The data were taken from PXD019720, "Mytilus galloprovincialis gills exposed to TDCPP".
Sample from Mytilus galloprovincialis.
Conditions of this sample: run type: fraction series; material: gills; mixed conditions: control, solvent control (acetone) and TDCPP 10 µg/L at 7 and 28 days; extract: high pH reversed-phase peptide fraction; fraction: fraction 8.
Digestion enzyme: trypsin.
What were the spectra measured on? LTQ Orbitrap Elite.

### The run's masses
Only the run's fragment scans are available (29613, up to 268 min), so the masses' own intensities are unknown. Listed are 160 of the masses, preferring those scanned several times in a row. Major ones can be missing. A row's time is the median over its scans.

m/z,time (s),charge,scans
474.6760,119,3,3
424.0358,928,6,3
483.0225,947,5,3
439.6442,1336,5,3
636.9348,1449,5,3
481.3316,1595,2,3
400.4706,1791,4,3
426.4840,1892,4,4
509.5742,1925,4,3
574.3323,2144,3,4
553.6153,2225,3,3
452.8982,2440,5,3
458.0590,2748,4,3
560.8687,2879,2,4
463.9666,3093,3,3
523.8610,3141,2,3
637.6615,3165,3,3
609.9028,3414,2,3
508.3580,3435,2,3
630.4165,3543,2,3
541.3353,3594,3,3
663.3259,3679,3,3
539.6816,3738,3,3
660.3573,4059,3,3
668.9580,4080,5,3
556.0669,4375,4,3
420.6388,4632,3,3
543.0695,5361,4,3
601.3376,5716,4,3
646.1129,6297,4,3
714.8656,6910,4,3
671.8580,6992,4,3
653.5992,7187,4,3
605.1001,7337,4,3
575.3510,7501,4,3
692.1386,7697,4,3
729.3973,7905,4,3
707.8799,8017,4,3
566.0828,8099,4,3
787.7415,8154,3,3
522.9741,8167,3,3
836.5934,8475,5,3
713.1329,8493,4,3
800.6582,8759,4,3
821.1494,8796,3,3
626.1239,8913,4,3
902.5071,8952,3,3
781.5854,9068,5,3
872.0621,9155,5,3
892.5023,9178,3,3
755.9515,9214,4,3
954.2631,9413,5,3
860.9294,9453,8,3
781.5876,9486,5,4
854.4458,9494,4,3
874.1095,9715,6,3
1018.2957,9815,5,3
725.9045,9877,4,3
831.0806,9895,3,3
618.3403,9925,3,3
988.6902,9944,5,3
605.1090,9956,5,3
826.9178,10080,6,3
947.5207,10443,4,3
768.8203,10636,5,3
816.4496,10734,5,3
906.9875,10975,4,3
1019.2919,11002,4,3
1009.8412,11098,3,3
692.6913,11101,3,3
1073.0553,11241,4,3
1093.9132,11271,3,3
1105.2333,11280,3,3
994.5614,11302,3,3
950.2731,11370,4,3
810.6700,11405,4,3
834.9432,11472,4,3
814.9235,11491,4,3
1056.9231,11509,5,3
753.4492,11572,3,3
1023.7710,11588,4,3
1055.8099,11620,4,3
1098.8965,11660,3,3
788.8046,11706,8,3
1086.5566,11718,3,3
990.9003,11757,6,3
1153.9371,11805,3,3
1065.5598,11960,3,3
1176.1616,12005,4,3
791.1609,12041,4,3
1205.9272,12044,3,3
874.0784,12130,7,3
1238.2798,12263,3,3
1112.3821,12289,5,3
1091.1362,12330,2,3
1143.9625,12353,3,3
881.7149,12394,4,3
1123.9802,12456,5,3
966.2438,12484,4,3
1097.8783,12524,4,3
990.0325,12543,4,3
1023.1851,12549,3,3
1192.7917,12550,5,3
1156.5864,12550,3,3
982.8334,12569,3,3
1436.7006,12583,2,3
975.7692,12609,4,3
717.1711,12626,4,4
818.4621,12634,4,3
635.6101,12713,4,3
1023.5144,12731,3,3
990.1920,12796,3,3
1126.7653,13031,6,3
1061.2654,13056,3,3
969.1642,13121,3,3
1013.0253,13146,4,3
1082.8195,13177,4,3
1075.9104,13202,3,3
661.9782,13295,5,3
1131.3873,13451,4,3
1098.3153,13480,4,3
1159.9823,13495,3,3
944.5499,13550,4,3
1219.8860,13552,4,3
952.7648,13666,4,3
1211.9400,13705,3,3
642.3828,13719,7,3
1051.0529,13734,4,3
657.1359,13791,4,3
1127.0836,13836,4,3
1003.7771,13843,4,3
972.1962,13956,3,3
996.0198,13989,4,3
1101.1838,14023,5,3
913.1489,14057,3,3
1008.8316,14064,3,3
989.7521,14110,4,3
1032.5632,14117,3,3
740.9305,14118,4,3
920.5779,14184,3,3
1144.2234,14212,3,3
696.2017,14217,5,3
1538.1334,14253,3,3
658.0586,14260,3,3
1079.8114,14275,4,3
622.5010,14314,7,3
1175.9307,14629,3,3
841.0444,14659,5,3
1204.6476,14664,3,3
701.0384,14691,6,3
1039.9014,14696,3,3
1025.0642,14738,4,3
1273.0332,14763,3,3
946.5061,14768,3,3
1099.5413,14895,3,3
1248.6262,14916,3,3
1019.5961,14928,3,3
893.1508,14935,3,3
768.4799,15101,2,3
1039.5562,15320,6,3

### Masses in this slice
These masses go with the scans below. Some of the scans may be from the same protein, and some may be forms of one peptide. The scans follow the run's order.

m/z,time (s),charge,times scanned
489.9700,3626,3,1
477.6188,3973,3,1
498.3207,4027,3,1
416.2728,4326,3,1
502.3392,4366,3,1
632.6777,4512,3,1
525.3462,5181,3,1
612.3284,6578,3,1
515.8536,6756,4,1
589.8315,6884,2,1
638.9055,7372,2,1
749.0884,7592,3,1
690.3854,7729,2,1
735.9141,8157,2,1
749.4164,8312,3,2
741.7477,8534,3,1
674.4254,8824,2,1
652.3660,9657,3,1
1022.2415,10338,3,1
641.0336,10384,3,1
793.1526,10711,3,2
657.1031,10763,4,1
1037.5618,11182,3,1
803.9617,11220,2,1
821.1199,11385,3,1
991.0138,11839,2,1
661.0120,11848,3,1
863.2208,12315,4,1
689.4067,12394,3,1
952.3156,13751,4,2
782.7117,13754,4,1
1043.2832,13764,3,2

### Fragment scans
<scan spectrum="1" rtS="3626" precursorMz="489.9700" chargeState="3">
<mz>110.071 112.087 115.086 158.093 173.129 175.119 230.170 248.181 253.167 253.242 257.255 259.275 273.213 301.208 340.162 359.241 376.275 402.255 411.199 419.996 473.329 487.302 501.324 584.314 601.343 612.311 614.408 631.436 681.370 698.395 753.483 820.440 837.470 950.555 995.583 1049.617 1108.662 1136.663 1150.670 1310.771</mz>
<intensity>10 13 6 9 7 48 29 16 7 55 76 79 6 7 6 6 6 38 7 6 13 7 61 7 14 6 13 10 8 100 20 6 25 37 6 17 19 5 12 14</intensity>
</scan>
Possible peptides:
1. (tmt)-ATVIRPNQAIR 99%
Assigned peaks:
y1: 175.119
y3: 359.241
y4: 487.302
y5: 601.343
y6: 698.395
b1: 301.208
b2: 402.255
b3: 501.324
b4: 614.408
y1-NH3: 158.093
y5-NH3: 584.314
y6-NH3: 681.370
y7-NH3: 837.470
y8-NH3: 950.555
y9-NH3: 1049.617
y10-NH3: 1150.670
b5-NH3: 753.483
a1: 273.213
a3: 473.329
internal-PNQ: 340.162
internal-PNQA: 411.199
R-NH3 immonium: 112.087
cleaved tag: 230.170

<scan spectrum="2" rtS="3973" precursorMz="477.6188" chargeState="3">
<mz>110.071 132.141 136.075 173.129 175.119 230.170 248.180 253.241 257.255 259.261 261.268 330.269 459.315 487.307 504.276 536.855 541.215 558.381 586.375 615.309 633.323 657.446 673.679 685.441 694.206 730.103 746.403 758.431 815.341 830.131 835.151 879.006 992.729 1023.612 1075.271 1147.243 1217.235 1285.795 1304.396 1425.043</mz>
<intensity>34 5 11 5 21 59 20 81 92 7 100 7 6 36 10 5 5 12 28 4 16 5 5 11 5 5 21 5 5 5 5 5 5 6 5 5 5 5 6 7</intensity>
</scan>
Possible peptides:
1. K(tmt)EVVIEETVR 95%
Assigned peaks:
y1: 175.119
y4: 504.276
y5: 633.323
y6: 746.403
b2: 487.307
b3: 586.375
b4: 685.441
y5-H2O: 615.309
a1: 330.269
a2: 459.315
a3: 558.381
a4: 657.446
cleaved tag: 230.170

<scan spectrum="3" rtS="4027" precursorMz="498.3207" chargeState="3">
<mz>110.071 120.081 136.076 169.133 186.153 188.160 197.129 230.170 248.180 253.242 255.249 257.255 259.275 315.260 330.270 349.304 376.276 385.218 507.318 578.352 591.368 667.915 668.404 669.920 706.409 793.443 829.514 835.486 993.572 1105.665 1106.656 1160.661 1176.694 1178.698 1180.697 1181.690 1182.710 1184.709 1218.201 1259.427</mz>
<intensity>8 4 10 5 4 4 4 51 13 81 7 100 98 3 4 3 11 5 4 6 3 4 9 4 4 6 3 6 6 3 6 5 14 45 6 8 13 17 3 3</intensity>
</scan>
Possible peptides:
1. (tmt)-LK(tmt)SQAMK(tmt) 90%
Assigned peaks:
y1: 376.276
y2: 507.318
y3: 578.352
y4: 706.409
y5: 793.443
a1: 315.260
cleaved tag: 230.170

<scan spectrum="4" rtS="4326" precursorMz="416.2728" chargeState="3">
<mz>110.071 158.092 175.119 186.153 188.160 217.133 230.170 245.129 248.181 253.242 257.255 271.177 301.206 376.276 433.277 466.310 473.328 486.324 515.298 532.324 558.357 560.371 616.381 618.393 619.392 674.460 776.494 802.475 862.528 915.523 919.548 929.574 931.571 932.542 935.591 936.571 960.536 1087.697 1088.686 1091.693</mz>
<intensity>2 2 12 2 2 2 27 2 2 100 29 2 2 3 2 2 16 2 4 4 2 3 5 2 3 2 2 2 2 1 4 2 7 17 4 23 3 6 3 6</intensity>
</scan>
Possible peptides:
1. (tmt)-AK(tmt)GPFLR 65%
Assigned peaks:
y1: 175.119
y4: 532.324
b1: 301.206
y1-NH3: 158.092
y2-NH3: 271.177
y4-NH3: 515.298
y6-NH3: 929.574
cleaved tag: 230.170

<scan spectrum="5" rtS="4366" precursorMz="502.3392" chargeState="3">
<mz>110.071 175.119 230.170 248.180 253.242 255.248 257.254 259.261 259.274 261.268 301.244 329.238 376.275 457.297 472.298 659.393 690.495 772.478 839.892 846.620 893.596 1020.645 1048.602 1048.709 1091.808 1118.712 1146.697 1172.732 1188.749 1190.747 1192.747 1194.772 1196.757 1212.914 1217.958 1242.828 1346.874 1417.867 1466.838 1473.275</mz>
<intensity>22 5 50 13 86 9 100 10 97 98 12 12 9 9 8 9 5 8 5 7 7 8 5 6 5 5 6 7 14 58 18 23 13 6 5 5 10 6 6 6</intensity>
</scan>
Possible peptides:
1. (tmt)-VQTTLK(tmt)K(tmt) 90%
Assigned peaks:
y1: 376.275
y3: 846.620
y5: 1048.709
b1: 329.238
b2: 457.297
b4: 659.393
b5: 772.478
a1: 301.244
cleaved tag: 230.170

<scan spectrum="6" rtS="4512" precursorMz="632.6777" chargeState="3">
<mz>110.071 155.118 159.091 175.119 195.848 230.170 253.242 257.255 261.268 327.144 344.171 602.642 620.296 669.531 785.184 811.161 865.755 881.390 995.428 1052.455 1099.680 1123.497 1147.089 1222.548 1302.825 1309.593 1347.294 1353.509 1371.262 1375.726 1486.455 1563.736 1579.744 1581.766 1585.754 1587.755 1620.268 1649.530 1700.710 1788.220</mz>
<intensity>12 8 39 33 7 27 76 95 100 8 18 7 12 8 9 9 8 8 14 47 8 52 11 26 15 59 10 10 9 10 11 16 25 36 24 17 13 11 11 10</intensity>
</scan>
Possible peptides:
1. (tmt)-K(tmt)SVAGGGSSSAGMWR 99%
Assigned peaks:
y1: 175.119
y5: 620.296
y8: 881.390
y10: 995.428
y11: 1052.455
y12: 1123.497
y13: 1222.548
y14: 1309.593
y2-NH3: 344.171
W immonium: 159.091
cleaved tag: 230.170

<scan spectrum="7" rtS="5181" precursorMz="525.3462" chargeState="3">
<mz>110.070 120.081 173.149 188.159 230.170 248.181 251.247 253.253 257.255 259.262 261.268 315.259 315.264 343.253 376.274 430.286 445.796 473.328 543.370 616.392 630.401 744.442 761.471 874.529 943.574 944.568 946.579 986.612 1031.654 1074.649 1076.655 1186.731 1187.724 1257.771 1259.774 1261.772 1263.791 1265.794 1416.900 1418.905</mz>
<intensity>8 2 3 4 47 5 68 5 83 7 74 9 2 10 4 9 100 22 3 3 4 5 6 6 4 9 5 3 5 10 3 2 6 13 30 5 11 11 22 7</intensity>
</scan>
Possible peptides:
1. (tmt)-LSLSGGK(tmt)PK(tmt) 90%
Assigned peaks:
y1: 376.274
y2: 473.328
y6: 1031.654
y8^2: 616.392
b1: 343.253
b2: 430.286
b3: 543.370
b4: 630.401
b6: 744.442
a1: 315.259
cleaved tag: 230.170

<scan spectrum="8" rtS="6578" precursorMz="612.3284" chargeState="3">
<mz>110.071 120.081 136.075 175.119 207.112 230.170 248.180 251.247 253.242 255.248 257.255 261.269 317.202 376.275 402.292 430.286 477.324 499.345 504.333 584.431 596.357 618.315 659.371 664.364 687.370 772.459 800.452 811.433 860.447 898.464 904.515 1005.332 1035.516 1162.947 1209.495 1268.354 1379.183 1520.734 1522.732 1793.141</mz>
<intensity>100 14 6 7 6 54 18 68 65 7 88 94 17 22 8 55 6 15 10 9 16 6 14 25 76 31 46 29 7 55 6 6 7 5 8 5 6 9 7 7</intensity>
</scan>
Possible peptides:
1. (tmt)-SLPC(cam)LHSFC(cam)QK(tmt) 99%
Assigned peaks:
y1: 376.275
y2: 504.333
y3: 664.364
y4: 811.433
y5: 898.464
y6: 1035.516
b1: 317.202
b2: 430.286
b4: 687.370
b5: 800.452
a2: 402.292
a3: 499.345
a4: 659.371
a5: 772.459
H immonium: 110.071
F immonium: 120.081
cleaved tag: 230.170

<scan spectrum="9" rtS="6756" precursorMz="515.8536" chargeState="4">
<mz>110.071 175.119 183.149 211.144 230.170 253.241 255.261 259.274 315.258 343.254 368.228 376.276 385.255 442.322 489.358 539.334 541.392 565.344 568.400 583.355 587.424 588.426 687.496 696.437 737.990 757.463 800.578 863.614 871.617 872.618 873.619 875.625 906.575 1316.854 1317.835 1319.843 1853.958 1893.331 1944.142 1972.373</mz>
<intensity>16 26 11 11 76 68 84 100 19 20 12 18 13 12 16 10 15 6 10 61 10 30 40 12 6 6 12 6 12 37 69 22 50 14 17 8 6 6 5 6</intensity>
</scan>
Possible peptides:
1. (tmt)-K(tmt)PLK(tmt)PIIPTPLR 99%
Assigned peaks:
y1: 175.119
y3: 385.255
y5: 583.355
y6: 696.437
y8: 906.575
b1: 587.424
y3-NH3: 368.228
y5-H2O: 565.344
cleaved tag: 230.170

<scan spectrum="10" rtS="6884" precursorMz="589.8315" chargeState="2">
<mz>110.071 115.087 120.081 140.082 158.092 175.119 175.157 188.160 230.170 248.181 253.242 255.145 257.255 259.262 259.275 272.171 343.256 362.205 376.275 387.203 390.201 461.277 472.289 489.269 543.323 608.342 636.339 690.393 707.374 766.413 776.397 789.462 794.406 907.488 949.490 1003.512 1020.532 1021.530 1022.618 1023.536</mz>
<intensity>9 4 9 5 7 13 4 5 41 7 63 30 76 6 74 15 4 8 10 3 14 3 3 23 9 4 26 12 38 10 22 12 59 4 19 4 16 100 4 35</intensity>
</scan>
Possible peptides:
1. (tmt)-C(cam)VFASLPR 99%
Assigned peaks:
y1: 175.119
y2: 272.171
y4: 472.289
y5: 543.323
y6: 690.393
y7: 789.462
b1: 390.201
b2: 489.269
b3: 636.339
b4: 707.374
b5: 794.406
b6: 907.488
y1-NH3: 158.092
y2-NH3: 255.145
b5-H2O: 776.397
a1: 362.205
a2: 461.277
a3: 608.342
a5: 766.413
F immonium: 120.081
cleaved tag: 230.170

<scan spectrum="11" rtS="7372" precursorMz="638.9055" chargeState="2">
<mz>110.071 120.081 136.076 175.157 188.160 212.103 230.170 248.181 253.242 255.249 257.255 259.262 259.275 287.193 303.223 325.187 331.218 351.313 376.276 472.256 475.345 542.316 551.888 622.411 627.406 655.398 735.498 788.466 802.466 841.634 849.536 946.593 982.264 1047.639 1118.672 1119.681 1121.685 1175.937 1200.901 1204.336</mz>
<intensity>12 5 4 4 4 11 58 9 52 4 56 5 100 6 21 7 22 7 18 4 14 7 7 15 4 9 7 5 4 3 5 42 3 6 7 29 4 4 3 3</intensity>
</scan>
Possible peptides:
1. (tmt)-TPNLFVK(tmt) 99%
Assigned peaks:
y1: 376.276
y2: 475.345
y3: 622.411
y4: 735.498
y5: 849.536
y6: 946.593
b1: 331.218
b3: 542.316
b4: 655.398
b5: 802.466
a1: 303.223
a4: 627.406
internal-PNL: 325.187
internal-PNLF: 472.256
F immonium: 120.081
cleaved tag: 230.170

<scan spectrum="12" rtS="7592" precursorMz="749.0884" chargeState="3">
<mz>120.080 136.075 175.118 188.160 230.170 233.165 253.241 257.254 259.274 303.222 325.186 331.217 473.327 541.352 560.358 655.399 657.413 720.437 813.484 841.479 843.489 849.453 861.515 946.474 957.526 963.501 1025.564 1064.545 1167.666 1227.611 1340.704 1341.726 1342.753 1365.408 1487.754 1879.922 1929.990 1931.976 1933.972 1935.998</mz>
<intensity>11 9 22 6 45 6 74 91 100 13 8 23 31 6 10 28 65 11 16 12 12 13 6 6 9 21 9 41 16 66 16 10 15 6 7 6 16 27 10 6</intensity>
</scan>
Possible peptides:
1. (tmt)-GK(tmt)NFLYTNNNSVFIR 99%
Assigned peaks:
y1: 175.118
y7: 849.453
y8: 963.501
y9: 1064.545
y10: 1227.611
y11: 1340.704
y12: 1487.754
y8-NH3: 946.474
F immonium: 120.080
Y immonium: 136.075
cleaved tag: 230.170
Apparently also in the isolation window: (tmt)-TPINWPSPK(tmt) (2+), giving y2 473.327, b3 541.352, y3 560.358, b4 655.399, y4 657.413, b5 841.479, y5 843.489, y6 957.526, b7 1025.564, y8 1167.666

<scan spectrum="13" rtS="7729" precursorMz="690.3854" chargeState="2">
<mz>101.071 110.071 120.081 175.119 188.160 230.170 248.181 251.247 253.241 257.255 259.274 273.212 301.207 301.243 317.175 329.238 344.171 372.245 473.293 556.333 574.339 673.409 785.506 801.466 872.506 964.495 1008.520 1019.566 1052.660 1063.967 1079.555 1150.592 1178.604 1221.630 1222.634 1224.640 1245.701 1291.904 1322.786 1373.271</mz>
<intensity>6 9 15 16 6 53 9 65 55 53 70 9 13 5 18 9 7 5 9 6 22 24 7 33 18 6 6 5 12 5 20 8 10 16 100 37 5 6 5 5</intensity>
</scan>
Possible peptides:
1. (tmt)-AATTVQAFWR 99%
Assigned peaks:
y1: 175.119
y8: 1008.520
y9: 1079.555
b1: 301.207
b2: 372.245
b3: 473.293
b4: 574.339
b5: 673.409
b6: 801.466
b7: 872.506
b8: 1019.566
y2-NH3: 344.171
b4-H2O: 556.333
a1: 273.212
Q immonium: 101.071
F immonium: 120.081
cleaved tag: 230.170

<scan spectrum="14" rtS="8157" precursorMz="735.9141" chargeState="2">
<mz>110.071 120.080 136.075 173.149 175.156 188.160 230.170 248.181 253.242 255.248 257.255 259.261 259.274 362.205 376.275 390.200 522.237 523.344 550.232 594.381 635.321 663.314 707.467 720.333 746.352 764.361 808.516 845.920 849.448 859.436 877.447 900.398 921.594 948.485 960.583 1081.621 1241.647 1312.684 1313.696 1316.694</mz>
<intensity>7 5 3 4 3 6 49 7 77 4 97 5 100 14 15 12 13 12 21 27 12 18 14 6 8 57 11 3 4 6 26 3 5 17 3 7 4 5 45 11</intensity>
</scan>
Possible peptides:
1. (tmt)-C(cam)C(cam)LTIAFK(tmt) 99%
Assigned peaks:
y1: 376.275
y2: 523.344
y3: 594.381
y4: 707.467
y5: 808.516
y6: 921.594
y7: 1081.621
b1: 390.200
b2: 550.232
b3: 663.314
b4: 764.361
b5: 877.447
b6: 948.485
b4-H2O: 746.352
b5-H2O: 859.436
a1: 362.205
a2: 522.237
a3: 635.321
a5: 849.448
F immonium: 120.080
cleaved tag: 230.170

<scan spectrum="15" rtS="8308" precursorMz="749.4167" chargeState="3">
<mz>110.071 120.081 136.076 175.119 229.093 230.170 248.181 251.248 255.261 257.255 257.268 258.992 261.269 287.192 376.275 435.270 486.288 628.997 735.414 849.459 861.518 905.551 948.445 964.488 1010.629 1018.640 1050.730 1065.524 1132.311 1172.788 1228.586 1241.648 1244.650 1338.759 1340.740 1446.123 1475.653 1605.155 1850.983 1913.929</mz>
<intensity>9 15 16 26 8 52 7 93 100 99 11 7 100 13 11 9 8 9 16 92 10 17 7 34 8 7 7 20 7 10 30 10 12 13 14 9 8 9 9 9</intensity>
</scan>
Compared with scan 12, the neutral mass is about 0.98 Da heavier. Recurring here: that scan's y1 and y7. Moved by the same mass: that scan's y8 to 964.488, y9 to 1065.524, y10 to 1228.586.
Possible peptides:
1. (tmt)-GK(tmt)NFLYTN(deam)NNSVFIR 98%
Assigned peaks:
y1: 175.119
y3: 435.270
y6: 735.414
y7: 849.459
y8: 964.488
y9: 1065.524
y10: 1228.586
b1: 287.192
b4: 905.551
b5: 1018.640
F immonium: 120.081
Y immonium: 136.076
cleaved tag: 230.170

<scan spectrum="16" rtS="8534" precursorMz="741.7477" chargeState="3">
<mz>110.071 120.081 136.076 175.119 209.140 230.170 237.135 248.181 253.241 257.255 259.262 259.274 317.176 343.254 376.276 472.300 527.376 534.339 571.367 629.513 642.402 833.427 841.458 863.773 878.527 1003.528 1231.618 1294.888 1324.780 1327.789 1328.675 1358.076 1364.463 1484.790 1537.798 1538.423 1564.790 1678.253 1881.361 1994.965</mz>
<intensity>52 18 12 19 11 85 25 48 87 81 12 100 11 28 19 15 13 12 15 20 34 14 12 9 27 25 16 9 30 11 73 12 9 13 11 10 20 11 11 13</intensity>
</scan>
Possible peptides:
1. (tmt)-LEVAPRPPMAVTNAVSWR 99%
Assigned peaks:
y1: 175.119
y7: 833.427
y9: 1003.528
y11: 1231.618
y12: 1328.675
y13: 1484.790
b1: 343.254
b2: 472.300
b3: 571.367
b4: 642.402
y14-NH3: 1564.790
b6-NH3: 878.527
cleaved tag: 230.170

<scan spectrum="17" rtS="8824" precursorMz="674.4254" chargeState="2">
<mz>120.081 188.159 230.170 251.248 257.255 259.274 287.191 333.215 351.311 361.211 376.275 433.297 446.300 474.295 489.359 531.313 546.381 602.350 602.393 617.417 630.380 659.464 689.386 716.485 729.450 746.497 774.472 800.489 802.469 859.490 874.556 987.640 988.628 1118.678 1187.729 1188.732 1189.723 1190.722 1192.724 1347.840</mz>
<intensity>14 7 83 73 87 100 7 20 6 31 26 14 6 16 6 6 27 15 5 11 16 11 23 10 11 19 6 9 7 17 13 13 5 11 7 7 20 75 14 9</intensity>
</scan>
Possible peptides:
1. (tmt)-MLQSLGLK(tmt) 99%
Assigned peaks:
y1: 376.275
y2: 489.359
y3: 546.381
y4: 659.464
y5: 746.497
y6: 874.556
y7: 987.640
b1: 361.211
b2: 474.295
b3: 602.350
b4: 689.386
b5: 802.469
b6: 859.490
a1: 333.215
a2: 446.300
a5: 774.472
p: 1347.840
cleaved tag: 230.170

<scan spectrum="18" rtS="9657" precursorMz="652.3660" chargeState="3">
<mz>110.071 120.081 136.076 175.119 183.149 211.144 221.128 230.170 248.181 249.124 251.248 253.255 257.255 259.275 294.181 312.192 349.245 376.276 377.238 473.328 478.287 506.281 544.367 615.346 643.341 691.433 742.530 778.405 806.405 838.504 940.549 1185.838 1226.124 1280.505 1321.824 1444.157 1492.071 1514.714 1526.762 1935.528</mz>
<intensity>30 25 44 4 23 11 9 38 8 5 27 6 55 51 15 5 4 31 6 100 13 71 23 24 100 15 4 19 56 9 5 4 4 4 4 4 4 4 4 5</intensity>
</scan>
Possible peptides:
1. (tmt)-FEHYPLTFFAPK(tmt) 99%
Assigned peaks:
y1: 376.276
y2: 473.328
y3: 544.367
y4: 691.433
y5: 838.504
b1: 377.238
b2: 506.281
b3: 643.341
b4: 806.405
a1: 349.245
a2: 478.287
a3: 615.346
a4: 778.405
internal-PL-CO: 183.149
internal-PL: 211.144
internal-TF-CO: 221.128
internal-TF: 249.124
internal-PLT-H2O: 294.181
internal-PLT: 312.192
H immonium: 110.071
F immonium: 120.081
Y immonium: 136.076
cleaved tag: 230.170

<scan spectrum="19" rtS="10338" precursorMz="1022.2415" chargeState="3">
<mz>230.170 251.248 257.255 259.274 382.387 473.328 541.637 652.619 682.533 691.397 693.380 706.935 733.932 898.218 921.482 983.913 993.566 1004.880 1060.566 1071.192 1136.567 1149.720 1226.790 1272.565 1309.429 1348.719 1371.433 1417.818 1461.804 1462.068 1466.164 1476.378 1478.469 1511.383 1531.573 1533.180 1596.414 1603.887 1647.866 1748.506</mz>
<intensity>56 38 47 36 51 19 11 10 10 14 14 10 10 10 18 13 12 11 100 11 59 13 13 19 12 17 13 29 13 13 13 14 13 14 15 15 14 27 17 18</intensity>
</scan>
Possible peptides:
1. (tmt)-FATGSIDTNIVIWK(tmt)PSQGMSPK(tmt) 90%
Assigned peaks:
y2: 473.328
y4: 691.397
y8: 1060.566
y9: 1417.818
y10: 1603.887
b5: 693.380
b7: 921.482
b9: 1136.567
b11: 1348.719
b12: 1461.804
b13: 1647.866
cleaved tag: 230.170

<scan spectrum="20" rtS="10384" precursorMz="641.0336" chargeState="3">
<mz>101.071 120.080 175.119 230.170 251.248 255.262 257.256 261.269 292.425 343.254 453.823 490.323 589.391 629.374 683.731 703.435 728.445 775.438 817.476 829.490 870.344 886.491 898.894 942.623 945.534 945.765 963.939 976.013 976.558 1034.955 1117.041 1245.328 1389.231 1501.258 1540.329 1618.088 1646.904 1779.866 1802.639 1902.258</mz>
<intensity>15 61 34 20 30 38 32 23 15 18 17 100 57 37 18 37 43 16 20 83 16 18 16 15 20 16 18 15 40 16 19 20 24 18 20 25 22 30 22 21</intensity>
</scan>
Possible peptides:
1. (tmt)-LFVNNQFTVLQNVR 99%
Assigned peaks:
y1: 175.119
y5: 629.374
y6: 728.445
y7: 829.490
y8: 976.558
b1: 343.254
b2: 490.323
b3: 589.391
b4: 703.435
b5: 817.476
b6: 945.534
Q immonium: 101.071
F immonium: 120.080
cleaved tag: 230.170

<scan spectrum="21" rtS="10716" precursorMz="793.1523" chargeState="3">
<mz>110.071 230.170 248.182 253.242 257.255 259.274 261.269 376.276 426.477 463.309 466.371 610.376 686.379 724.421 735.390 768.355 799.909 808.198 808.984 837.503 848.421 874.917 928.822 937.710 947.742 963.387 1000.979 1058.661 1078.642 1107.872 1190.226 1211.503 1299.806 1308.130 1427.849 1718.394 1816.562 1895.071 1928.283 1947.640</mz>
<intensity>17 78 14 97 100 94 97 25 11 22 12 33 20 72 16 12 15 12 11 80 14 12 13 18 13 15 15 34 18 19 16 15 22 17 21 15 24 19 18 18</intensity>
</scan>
Possible peptides:
1. (tmt)-K(tmt)LQTELQQIINFSK(tmt) 99%
Assigned peaks:
y1: 376.276
y2: 463.309
y3: 610.376
y4: 724.421
y5: 837.503
y7: 1078.642
b5: 1058.661
b7: 1299.806
b8: 1427.849
cleaved tag: 230.170

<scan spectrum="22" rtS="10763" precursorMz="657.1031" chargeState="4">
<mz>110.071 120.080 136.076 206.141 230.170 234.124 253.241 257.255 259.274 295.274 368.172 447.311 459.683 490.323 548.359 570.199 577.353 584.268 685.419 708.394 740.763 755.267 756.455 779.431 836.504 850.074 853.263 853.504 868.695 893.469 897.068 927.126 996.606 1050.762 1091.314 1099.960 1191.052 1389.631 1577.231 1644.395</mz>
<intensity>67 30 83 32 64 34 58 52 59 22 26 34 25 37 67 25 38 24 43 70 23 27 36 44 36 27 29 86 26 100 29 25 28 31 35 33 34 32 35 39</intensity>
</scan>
Possible peptides:
1. (tmt)-LFSMANYENVINFPAHTAK(tmt) 99%
Assigned peaks:
y2: 447.311
y3: 548.359
y4: 685.419
y5: 756.455
y6: 853.504
b2: 490.323
b3: 577.353
b4: 708.394
b5: 779.431
b6: 893.469
H immonium: 110.071
F immonium: 120.080
Y immonium: 136.076
cleaved tag: 230.170

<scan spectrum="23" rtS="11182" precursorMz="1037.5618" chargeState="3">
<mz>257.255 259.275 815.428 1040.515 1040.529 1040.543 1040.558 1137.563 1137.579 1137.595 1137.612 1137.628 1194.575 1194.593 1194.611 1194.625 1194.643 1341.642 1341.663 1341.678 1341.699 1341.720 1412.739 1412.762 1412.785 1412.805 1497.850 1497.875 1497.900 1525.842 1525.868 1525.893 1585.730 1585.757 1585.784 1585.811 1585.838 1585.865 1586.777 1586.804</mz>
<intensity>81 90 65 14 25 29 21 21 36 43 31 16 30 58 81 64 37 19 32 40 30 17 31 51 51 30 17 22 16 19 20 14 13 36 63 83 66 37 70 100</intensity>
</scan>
Possible peptides:
1. (tmt)-FVK(tmt)EEFSSIPFFGPPQPGQTGSIR 90%
Assigned peaks:
y8: 815.428
y10: 1040.543
y11: 1137.595
y12: 1194.625
y13: 1341.699
y15: 1585.811
b8: 1412.785
b9: 1525.868
a9: 1497.875

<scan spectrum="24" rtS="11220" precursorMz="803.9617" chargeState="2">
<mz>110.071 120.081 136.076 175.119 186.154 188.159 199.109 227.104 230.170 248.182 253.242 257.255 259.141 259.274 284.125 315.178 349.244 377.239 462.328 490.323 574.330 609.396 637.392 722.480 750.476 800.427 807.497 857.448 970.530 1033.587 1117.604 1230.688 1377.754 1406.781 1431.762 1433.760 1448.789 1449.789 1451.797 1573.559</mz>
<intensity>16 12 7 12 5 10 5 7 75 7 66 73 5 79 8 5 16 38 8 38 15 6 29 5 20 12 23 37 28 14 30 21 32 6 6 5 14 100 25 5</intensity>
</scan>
Possible peptides:
1. (tmt)-FLFLGPEIGGATR 99%
Assigned peaks:
y1: 175.119
y6: 574.330
y8: 800.427
y9: 857.448
y10: 970.530
y11: 1117.604
y12: 1230.688
b1: 377.239
b2: 490.323
b3: 637.392
b4: 750.476
b5: 807.497
b7: 1033.587
y2-NH3: 259.141
a1: 349.244
a2: 462.328
a3: 609.396
a4: 722.480
internal-GPE: 284.125
F immonium: 120.081
cleaved tag: 230.170

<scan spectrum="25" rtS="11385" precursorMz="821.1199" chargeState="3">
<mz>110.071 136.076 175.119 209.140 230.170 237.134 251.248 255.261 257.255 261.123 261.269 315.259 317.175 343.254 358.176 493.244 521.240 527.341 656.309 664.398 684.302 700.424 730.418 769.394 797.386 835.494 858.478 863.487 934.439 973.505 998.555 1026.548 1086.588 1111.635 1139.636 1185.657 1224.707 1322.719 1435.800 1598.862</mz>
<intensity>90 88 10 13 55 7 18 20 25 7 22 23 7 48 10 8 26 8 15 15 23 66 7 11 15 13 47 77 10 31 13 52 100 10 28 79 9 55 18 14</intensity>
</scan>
Possible peptides:
1. (tmt)-IPPYYYLHVLDQNLNITR 99%
Assigned peaks:
y1: 175.119
y6: 730.418
y7: 858.478
y8: 973.505
y9: 1086.588
y10: 1185.657
y11: 1322.719
y12: 1435.800
y13: 1598.862
b1: 343.254
b4: 700.424
b5: 863.487
b6: 1026.548
b7: 1139.636
a1: 315.259
a5: 835.494
a6: 998.555
a7: 1111.635
internal-HV-CO: 209.140
internal-HV: 237.134
internal-PY: 261.123
internal-PPY: 358.176
internal-PPYY: 521.240
internal-PPYYY: 684.302
internal-PPYYYL: 797.386
H immonium: 110.071
Y immonium: 136.076
cleaved tag: 230.170

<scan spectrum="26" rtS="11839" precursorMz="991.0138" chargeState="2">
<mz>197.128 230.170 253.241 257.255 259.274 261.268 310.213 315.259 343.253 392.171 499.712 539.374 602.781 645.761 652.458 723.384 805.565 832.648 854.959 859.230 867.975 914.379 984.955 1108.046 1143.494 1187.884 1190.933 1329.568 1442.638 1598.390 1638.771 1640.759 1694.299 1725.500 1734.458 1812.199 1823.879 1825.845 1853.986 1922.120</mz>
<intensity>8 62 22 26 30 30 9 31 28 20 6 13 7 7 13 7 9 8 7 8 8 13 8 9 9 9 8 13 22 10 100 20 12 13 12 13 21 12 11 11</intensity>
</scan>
Possible peptides:
1. (tmt)-LPVLWTQPYFDC(cam)GR 90%
Assigned peaks:
y3: 392.171
y7: 914.379
y9: 1143.494
y10: 1329.568
y11: 1442.638
y13: 1638.771
b1: 343.253
b3: 539.374
b4: 652.458
a1: 315.259
internal-PVL: 310.213
cleaved tag: 230.170

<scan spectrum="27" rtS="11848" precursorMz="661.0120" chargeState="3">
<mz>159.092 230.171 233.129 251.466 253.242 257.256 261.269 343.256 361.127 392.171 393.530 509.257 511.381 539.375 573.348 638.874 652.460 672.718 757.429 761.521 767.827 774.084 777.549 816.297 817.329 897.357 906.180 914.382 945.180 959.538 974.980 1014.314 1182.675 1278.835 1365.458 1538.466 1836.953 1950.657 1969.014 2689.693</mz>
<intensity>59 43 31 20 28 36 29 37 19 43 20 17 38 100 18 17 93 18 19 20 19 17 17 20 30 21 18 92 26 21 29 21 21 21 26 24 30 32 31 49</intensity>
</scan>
The same neutral mass as scan 26, at another charge and at about the same time. The peaks in common include scan 26's b1, b3, b4, y3 and y7.
Possible peptides:
1. (tmt)-LPVLWTQPYFDC(cam)GR 90%
Assigned peaks:
y3: 392.171
y6: 817.329
y7: 914.382
b1: 343.256
b3: 539.375
b4: 652.460
y7-NH3: 897.357
a3: 511.381
W immonium: 159.092
cleaved tag: 230.171

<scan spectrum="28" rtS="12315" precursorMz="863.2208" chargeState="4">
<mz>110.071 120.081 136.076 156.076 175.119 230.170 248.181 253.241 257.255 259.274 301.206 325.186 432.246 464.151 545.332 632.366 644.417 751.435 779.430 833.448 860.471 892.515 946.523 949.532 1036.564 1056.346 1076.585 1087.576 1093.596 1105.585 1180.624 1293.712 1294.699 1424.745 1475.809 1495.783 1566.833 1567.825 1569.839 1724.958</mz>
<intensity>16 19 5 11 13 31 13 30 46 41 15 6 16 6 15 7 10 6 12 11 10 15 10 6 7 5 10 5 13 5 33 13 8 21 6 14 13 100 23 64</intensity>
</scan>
Possible peptides:
1. (tmt)-STLITDGSTPINLFNTAN(deam)GLIGGMMPAK(tmt)R 30%
2. (tmt)-STLITDGSTPINLFNTANGLIGGMMPAK(tmt)R with an M+1 precursor 10%
3. (tmt)-STLITDGSTPIN(deam)LFNTANGLIGGMMPAK(tmt)R 10%
4. (tmt)-STLITDGSTPINLFN(deam)TANGLIGGMMPAK(tmt)R 10%
Assigned peaks for the leading candidate:
y1: 175.119
y8: 1076.585
b4: 644.417
b9: 1105.585
b9-H2O: 1087.576
F immonium: 120.081
cleaved tag: 230.170

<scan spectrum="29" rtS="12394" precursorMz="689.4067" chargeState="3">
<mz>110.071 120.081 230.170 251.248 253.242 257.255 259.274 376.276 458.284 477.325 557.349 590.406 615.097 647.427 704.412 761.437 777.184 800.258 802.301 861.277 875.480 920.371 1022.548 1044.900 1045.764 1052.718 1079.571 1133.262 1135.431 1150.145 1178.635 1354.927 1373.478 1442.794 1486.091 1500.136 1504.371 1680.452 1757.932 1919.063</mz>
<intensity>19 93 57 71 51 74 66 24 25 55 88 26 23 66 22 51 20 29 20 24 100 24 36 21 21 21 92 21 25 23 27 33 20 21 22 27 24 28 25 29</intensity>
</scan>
Possible peptides:
1. (tmt)-DLVFGNFGVLQGITK(tmt) 99%
Assigned peaks:
y1: 376.276
y2: 477.325
y3: 590.406
y4: 647.427
b2: 458.284
b3: 557.349
b4: 704.412
b5: 761.437
b6: 875.480
b7: 1022.548
b8: 1079.571
b9: 1178.635
F immonium: 120.081
cleaved tag: 230.170

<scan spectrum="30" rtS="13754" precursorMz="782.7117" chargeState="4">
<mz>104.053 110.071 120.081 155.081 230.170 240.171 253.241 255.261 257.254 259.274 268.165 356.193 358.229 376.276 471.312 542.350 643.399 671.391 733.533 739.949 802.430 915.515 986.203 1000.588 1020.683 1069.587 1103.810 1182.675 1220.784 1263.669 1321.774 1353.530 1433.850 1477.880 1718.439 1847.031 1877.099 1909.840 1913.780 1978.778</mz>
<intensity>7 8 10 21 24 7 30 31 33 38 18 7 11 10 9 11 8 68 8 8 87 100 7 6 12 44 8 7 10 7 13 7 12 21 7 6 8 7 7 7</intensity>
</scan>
Possible peptides:
1. (tmt)-QIAEMLPGILNQLGAESLSSLK(tmt)K(tmt) 99%
Assigned peaks:
y1: 376.276
y2: 733.533
y5: 1020.683
y7: 1220.784
y10: 1477.880
b1: 358.229
b2: 471.312
b3: 542.350
b4: 671.391
b5: 802.430
b6: 915.515
b8: 1069.587
b9: 1182.675
a4: 643.399
internal-PG: 155.081
internal-LPG: 268.165
internal-LNQ: 356.193
M immonium: 104.053
cleaved tag: 230.170

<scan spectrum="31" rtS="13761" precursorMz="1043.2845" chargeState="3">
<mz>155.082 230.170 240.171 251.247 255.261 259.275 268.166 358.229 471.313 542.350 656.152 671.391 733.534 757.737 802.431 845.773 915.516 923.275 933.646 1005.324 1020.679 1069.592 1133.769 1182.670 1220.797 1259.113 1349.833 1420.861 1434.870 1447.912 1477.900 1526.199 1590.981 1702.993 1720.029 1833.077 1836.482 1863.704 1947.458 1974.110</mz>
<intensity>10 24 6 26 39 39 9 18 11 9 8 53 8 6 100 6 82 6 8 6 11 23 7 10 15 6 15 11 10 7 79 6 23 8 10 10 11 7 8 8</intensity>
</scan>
The same neutral mass as scan 30, at another charge and at about the same time. The peaks in common include scan 30's b5, b6, b8, b9, y2, y5, y7 and y10.
Possible peptides:
1. (tmt)-QIAEMLPGILNQLGAESLSSLK(tmt)K(tmt) 99%
Assigned peaks:
y2: 733.534
y4: 933.646
y5: 1020.679
y6: 1133.769
y7: 1220.797
y8: 1349.833
y9: 1420.861
y10: 1477.900
y11: 1590.981
y13: 1833.077
b1: 358.229
b2: 471.313
b3: 542.350
b4: 671.391
b5: 802.431
b6: 915.516
b8: 1069.592
b9: 1182.670
internal-PG: 155.082
internal-LPG: 268.166
cleaved tag: 230.170

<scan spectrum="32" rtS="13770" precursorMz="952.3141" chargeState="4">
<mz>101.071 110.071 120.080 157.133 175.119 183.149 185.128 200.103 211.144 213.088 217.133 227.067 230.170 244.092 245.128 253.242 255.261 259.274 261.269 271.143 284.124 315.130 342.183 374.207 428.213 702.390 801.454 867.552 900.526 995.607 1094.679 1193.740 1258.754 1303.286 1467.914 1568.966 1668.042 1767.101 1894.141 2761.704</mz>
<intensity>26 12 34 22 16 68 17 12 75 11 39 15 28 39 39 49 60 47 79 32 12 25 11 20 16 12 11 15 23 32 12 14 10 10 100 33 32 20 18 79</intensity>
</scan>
Possible peptides:
1. LAQDPFPLYPGEILK(tmt)QVVTPLK(tmt)VVAANSALR 90%
Assigned peaks:
y1: 175.119
y7: 702.390
y8: 801.454
y9: 900.526
y12: 1467.914
y13: 1568.966
y14: 1668.042
y15: 1767.101
y22: 2761.704
b2: 185.128
b4: 428.213
a2: 157.133
internal-PGE: 284.124
internal-AQD: 315.130
internal-PFP: 342.183
internal-PLY: 374.207
internal-PGEILK(tmt): 867.552
Q immonium: 101.071
F immonium: 120.080
cleaved tag: 230.170

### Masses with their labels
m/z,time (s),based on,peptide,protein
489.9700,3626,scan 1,(tmt)-ATVIRPNQAIR,Major vault protein (A0A8B6C847)
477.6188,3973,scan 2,K(tmt)EVVIEETVR,Major vault protein (A0A8B6C847)
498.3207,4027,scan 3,(tmt)-LK(tmt)SQAMK(tmt),Major vault protein (A0A8B6C847)
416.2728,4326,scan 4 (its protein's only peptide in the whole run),(tmt)-AK(tmt)GPFLR (uncertain),"EGF-like domain-containing protein (A0A8B6FT03), if the peptide is right (rests on one peptide)"
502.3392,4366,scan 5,(tmt)-VQTTLK(tmt)K(tmt),Transcription factor BTF3 (A0A8B6DZY1)
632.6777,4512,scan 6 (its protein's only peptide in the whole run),(tmt)-K(tmt)SVAGGGSSSAGMWR,Protein transport protein SEC61 subunit beta (A0A8B6HF43) (rests on one peptide)
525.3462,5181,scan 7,(tmt)-LSLSGGK(tmt)PK(tmt),Major vault protein (A0A8B6C847)
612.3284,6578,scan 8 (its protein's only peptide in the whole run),(tmt)-SLPC(cam)LHSFC(cam)QK(tmt),TRIM56 (A0A8B6C408) (rests on one peptide)
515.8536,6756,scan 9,(tmt)-K(tmt)PLK(tmt)PIIPTPLR,Cytokine-like nuclear factor N-PAC (A0A8B6GPA0)
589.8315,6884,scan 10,(tmt)-C(cam)VFASLPR,Actin-interacting protein 1 (A0A8B6HDB4)
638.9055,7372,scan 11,(tmt)-TPNLFVK(tmt),Serpin B (A0A8B6DVC3)
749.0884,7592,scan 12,(tmt)-GK(tmt)NFLYTNNNSVFIR,Actin-interacting protein 1 (A0A8B6HDB4)
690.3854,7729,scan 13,(tmt)-AATTVQAFWR,Dynein regulatory complex protein 10 (A0A8B6FYM7)
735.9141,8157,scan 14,(tmt)-C(cam)C(cam)LTIAFK(tmt),Actin-interacting protein 1 (A0A8B6HDB4)
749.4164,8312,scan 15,(tmt)-GK(tmt)NFLYTN(deam)NNSVFIR,Actin-interacting protein 1 (A0A8B6HDB4)
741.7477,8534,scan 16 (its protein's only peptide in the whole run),(tmt)-LEVAPRPPMAVTNAVSWR,AP-1 complex subunit mu (A0A8B6GHK9) (rests on one peptide)
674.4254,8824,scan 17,(tmt)-MLQSLGLK(tmt),Major vault protein (A0A8B6C847)
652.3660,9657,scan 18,(tmt)-FEHYPLTFFAPK(tmt),GPR158/179 extracellular domain-containing protein (A0A8B6F1F9)
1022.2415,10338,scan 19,(tmt)-FATGSIDTNIVIWK(tmt)PSQGMSPK(tmt),Actin-interacting protein 1 (A0A8B6HDB4)
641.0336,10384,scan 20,(tmt)-LFVNNQFTVLQNVR,Serpin B (A0A8B6DVC3)
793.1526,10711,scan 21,(tmt)-K(tmt)LQTELQQIINFSK(tmt),Dynein regulatory complex protein 10 (A0A8B6FYM7)
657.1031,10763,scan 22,(tmt)-LFSMANYENVINFPAHTAK(tmt),Actin-interacting protein 1 (A0A8B6HDB4)
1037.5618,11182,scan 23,(tmt)-FVK(tmt)EEFSSIPFFGPPQPGQTGSIR,GPR158/179 extracellular domain-containing protein (A0A8B6F1F9)
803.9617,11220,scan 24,(tmt)-FLFLGPEIGGATR,Cytokine-like nuclear factor N-PAC (A0A8B6GPA0)
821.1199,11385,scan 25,(tmt)-IPPYYYLHVLDQNLNITR,Major vault protein (A0A8B6C847)
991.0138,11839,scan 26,(tmt)-LPVLWTQPYFDC(cam)GR,GPR158/179 extracellular domain-containing protein (A0A8B6F1F9)
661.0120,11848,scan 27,(tmt)-LPVLWTQPYFDC(cam)GR,GPR158/179 extracellular domain-containing protein (A0A8B6F1F9)
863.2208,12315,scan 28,(tmt)-STLITDGSTPINLFNTAN(deam)GLIGGMMPAK(tmt)R (only a guess),"Major vault protein (A0A8B6C847), if the peptide is right"
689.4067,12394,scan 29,(tmt)-DLVFGNFGVLQGITK(tmt),Cytokine-like nuclear factor N-PAC (A0A8B6GPA0)
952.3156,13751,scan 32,LAQDPFPLYPGEILK(tmt)QVVTPLK(tmt)VVAANSALR,Major vault protein (A0A8B6C847)
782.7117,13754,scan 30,(tmt)-QIAEMLPGILNQLGAESLSSLK(tmt)K(tmt),Transcription factor BTF3 (A0A8B6DZY1)
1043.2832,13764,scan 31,(tmt)-QIAEMLPGILNQLGAESLSSLK(tmt)K(tmt),Transcription factor BTF3 (A0A8B6DZY1)

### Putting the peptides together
- Scans 1, 2, 3, 7, 17, 25 and 32: 7 peptides of Major vault protein (MGAL_10B062589, A0A8B6C847). These scans cover residues 15-32, 97-127, 160-180, 499-507, 737-743 and 812-819 of its 858 residues. Scan 28 may belong here too.
- Scans 5, 30 and 31: 2 peptides of Transcription factor BTF3 (MGAL_10B036827, A0A8B6DZY1). These scans cover residues 39-45 and 93-115 of its 155 residues.
- Scans 9, 24 and 29: 3 peptides of Cytokine-like nuclear factor N-PAC (MGAL_10B076947, A0A8B6GPA0). These scans cover residues 80-91, 161-175 and 246-258 of its 312 residues.
- Scans 10, 12, 14, 15, 19 and 22: 5 peptides of Actin-interacting protein 1 (MGAL_10B076930, A0A8B6HDB4). These scans cover residues 8-15, 30-44, 149-156, 510-528 and 541-562 of its 599 residues.
- Scans 11 and 20: 2 peptides of Serpin B (MGAL_10B015069, A0A8B6DVC3). These scans cover residues 100-113 and 311-317 of its 383 residues.
- Scans 13 and 21: 2 peptides of Dynein regulatory complex protein 10 (MGAL_10B024129, A0A8B6FYM7). These scans cover residues 321-334 and 471-480 of its 502 residues.
- Scans 18, 23, 26 and 27: 3 peptides of GPR158/179 extracellular domain-containing protein (MGAL_10B008143, A0A8B6F1F9). These scans cover residues 252-289 and 698-709 of its 879 residues.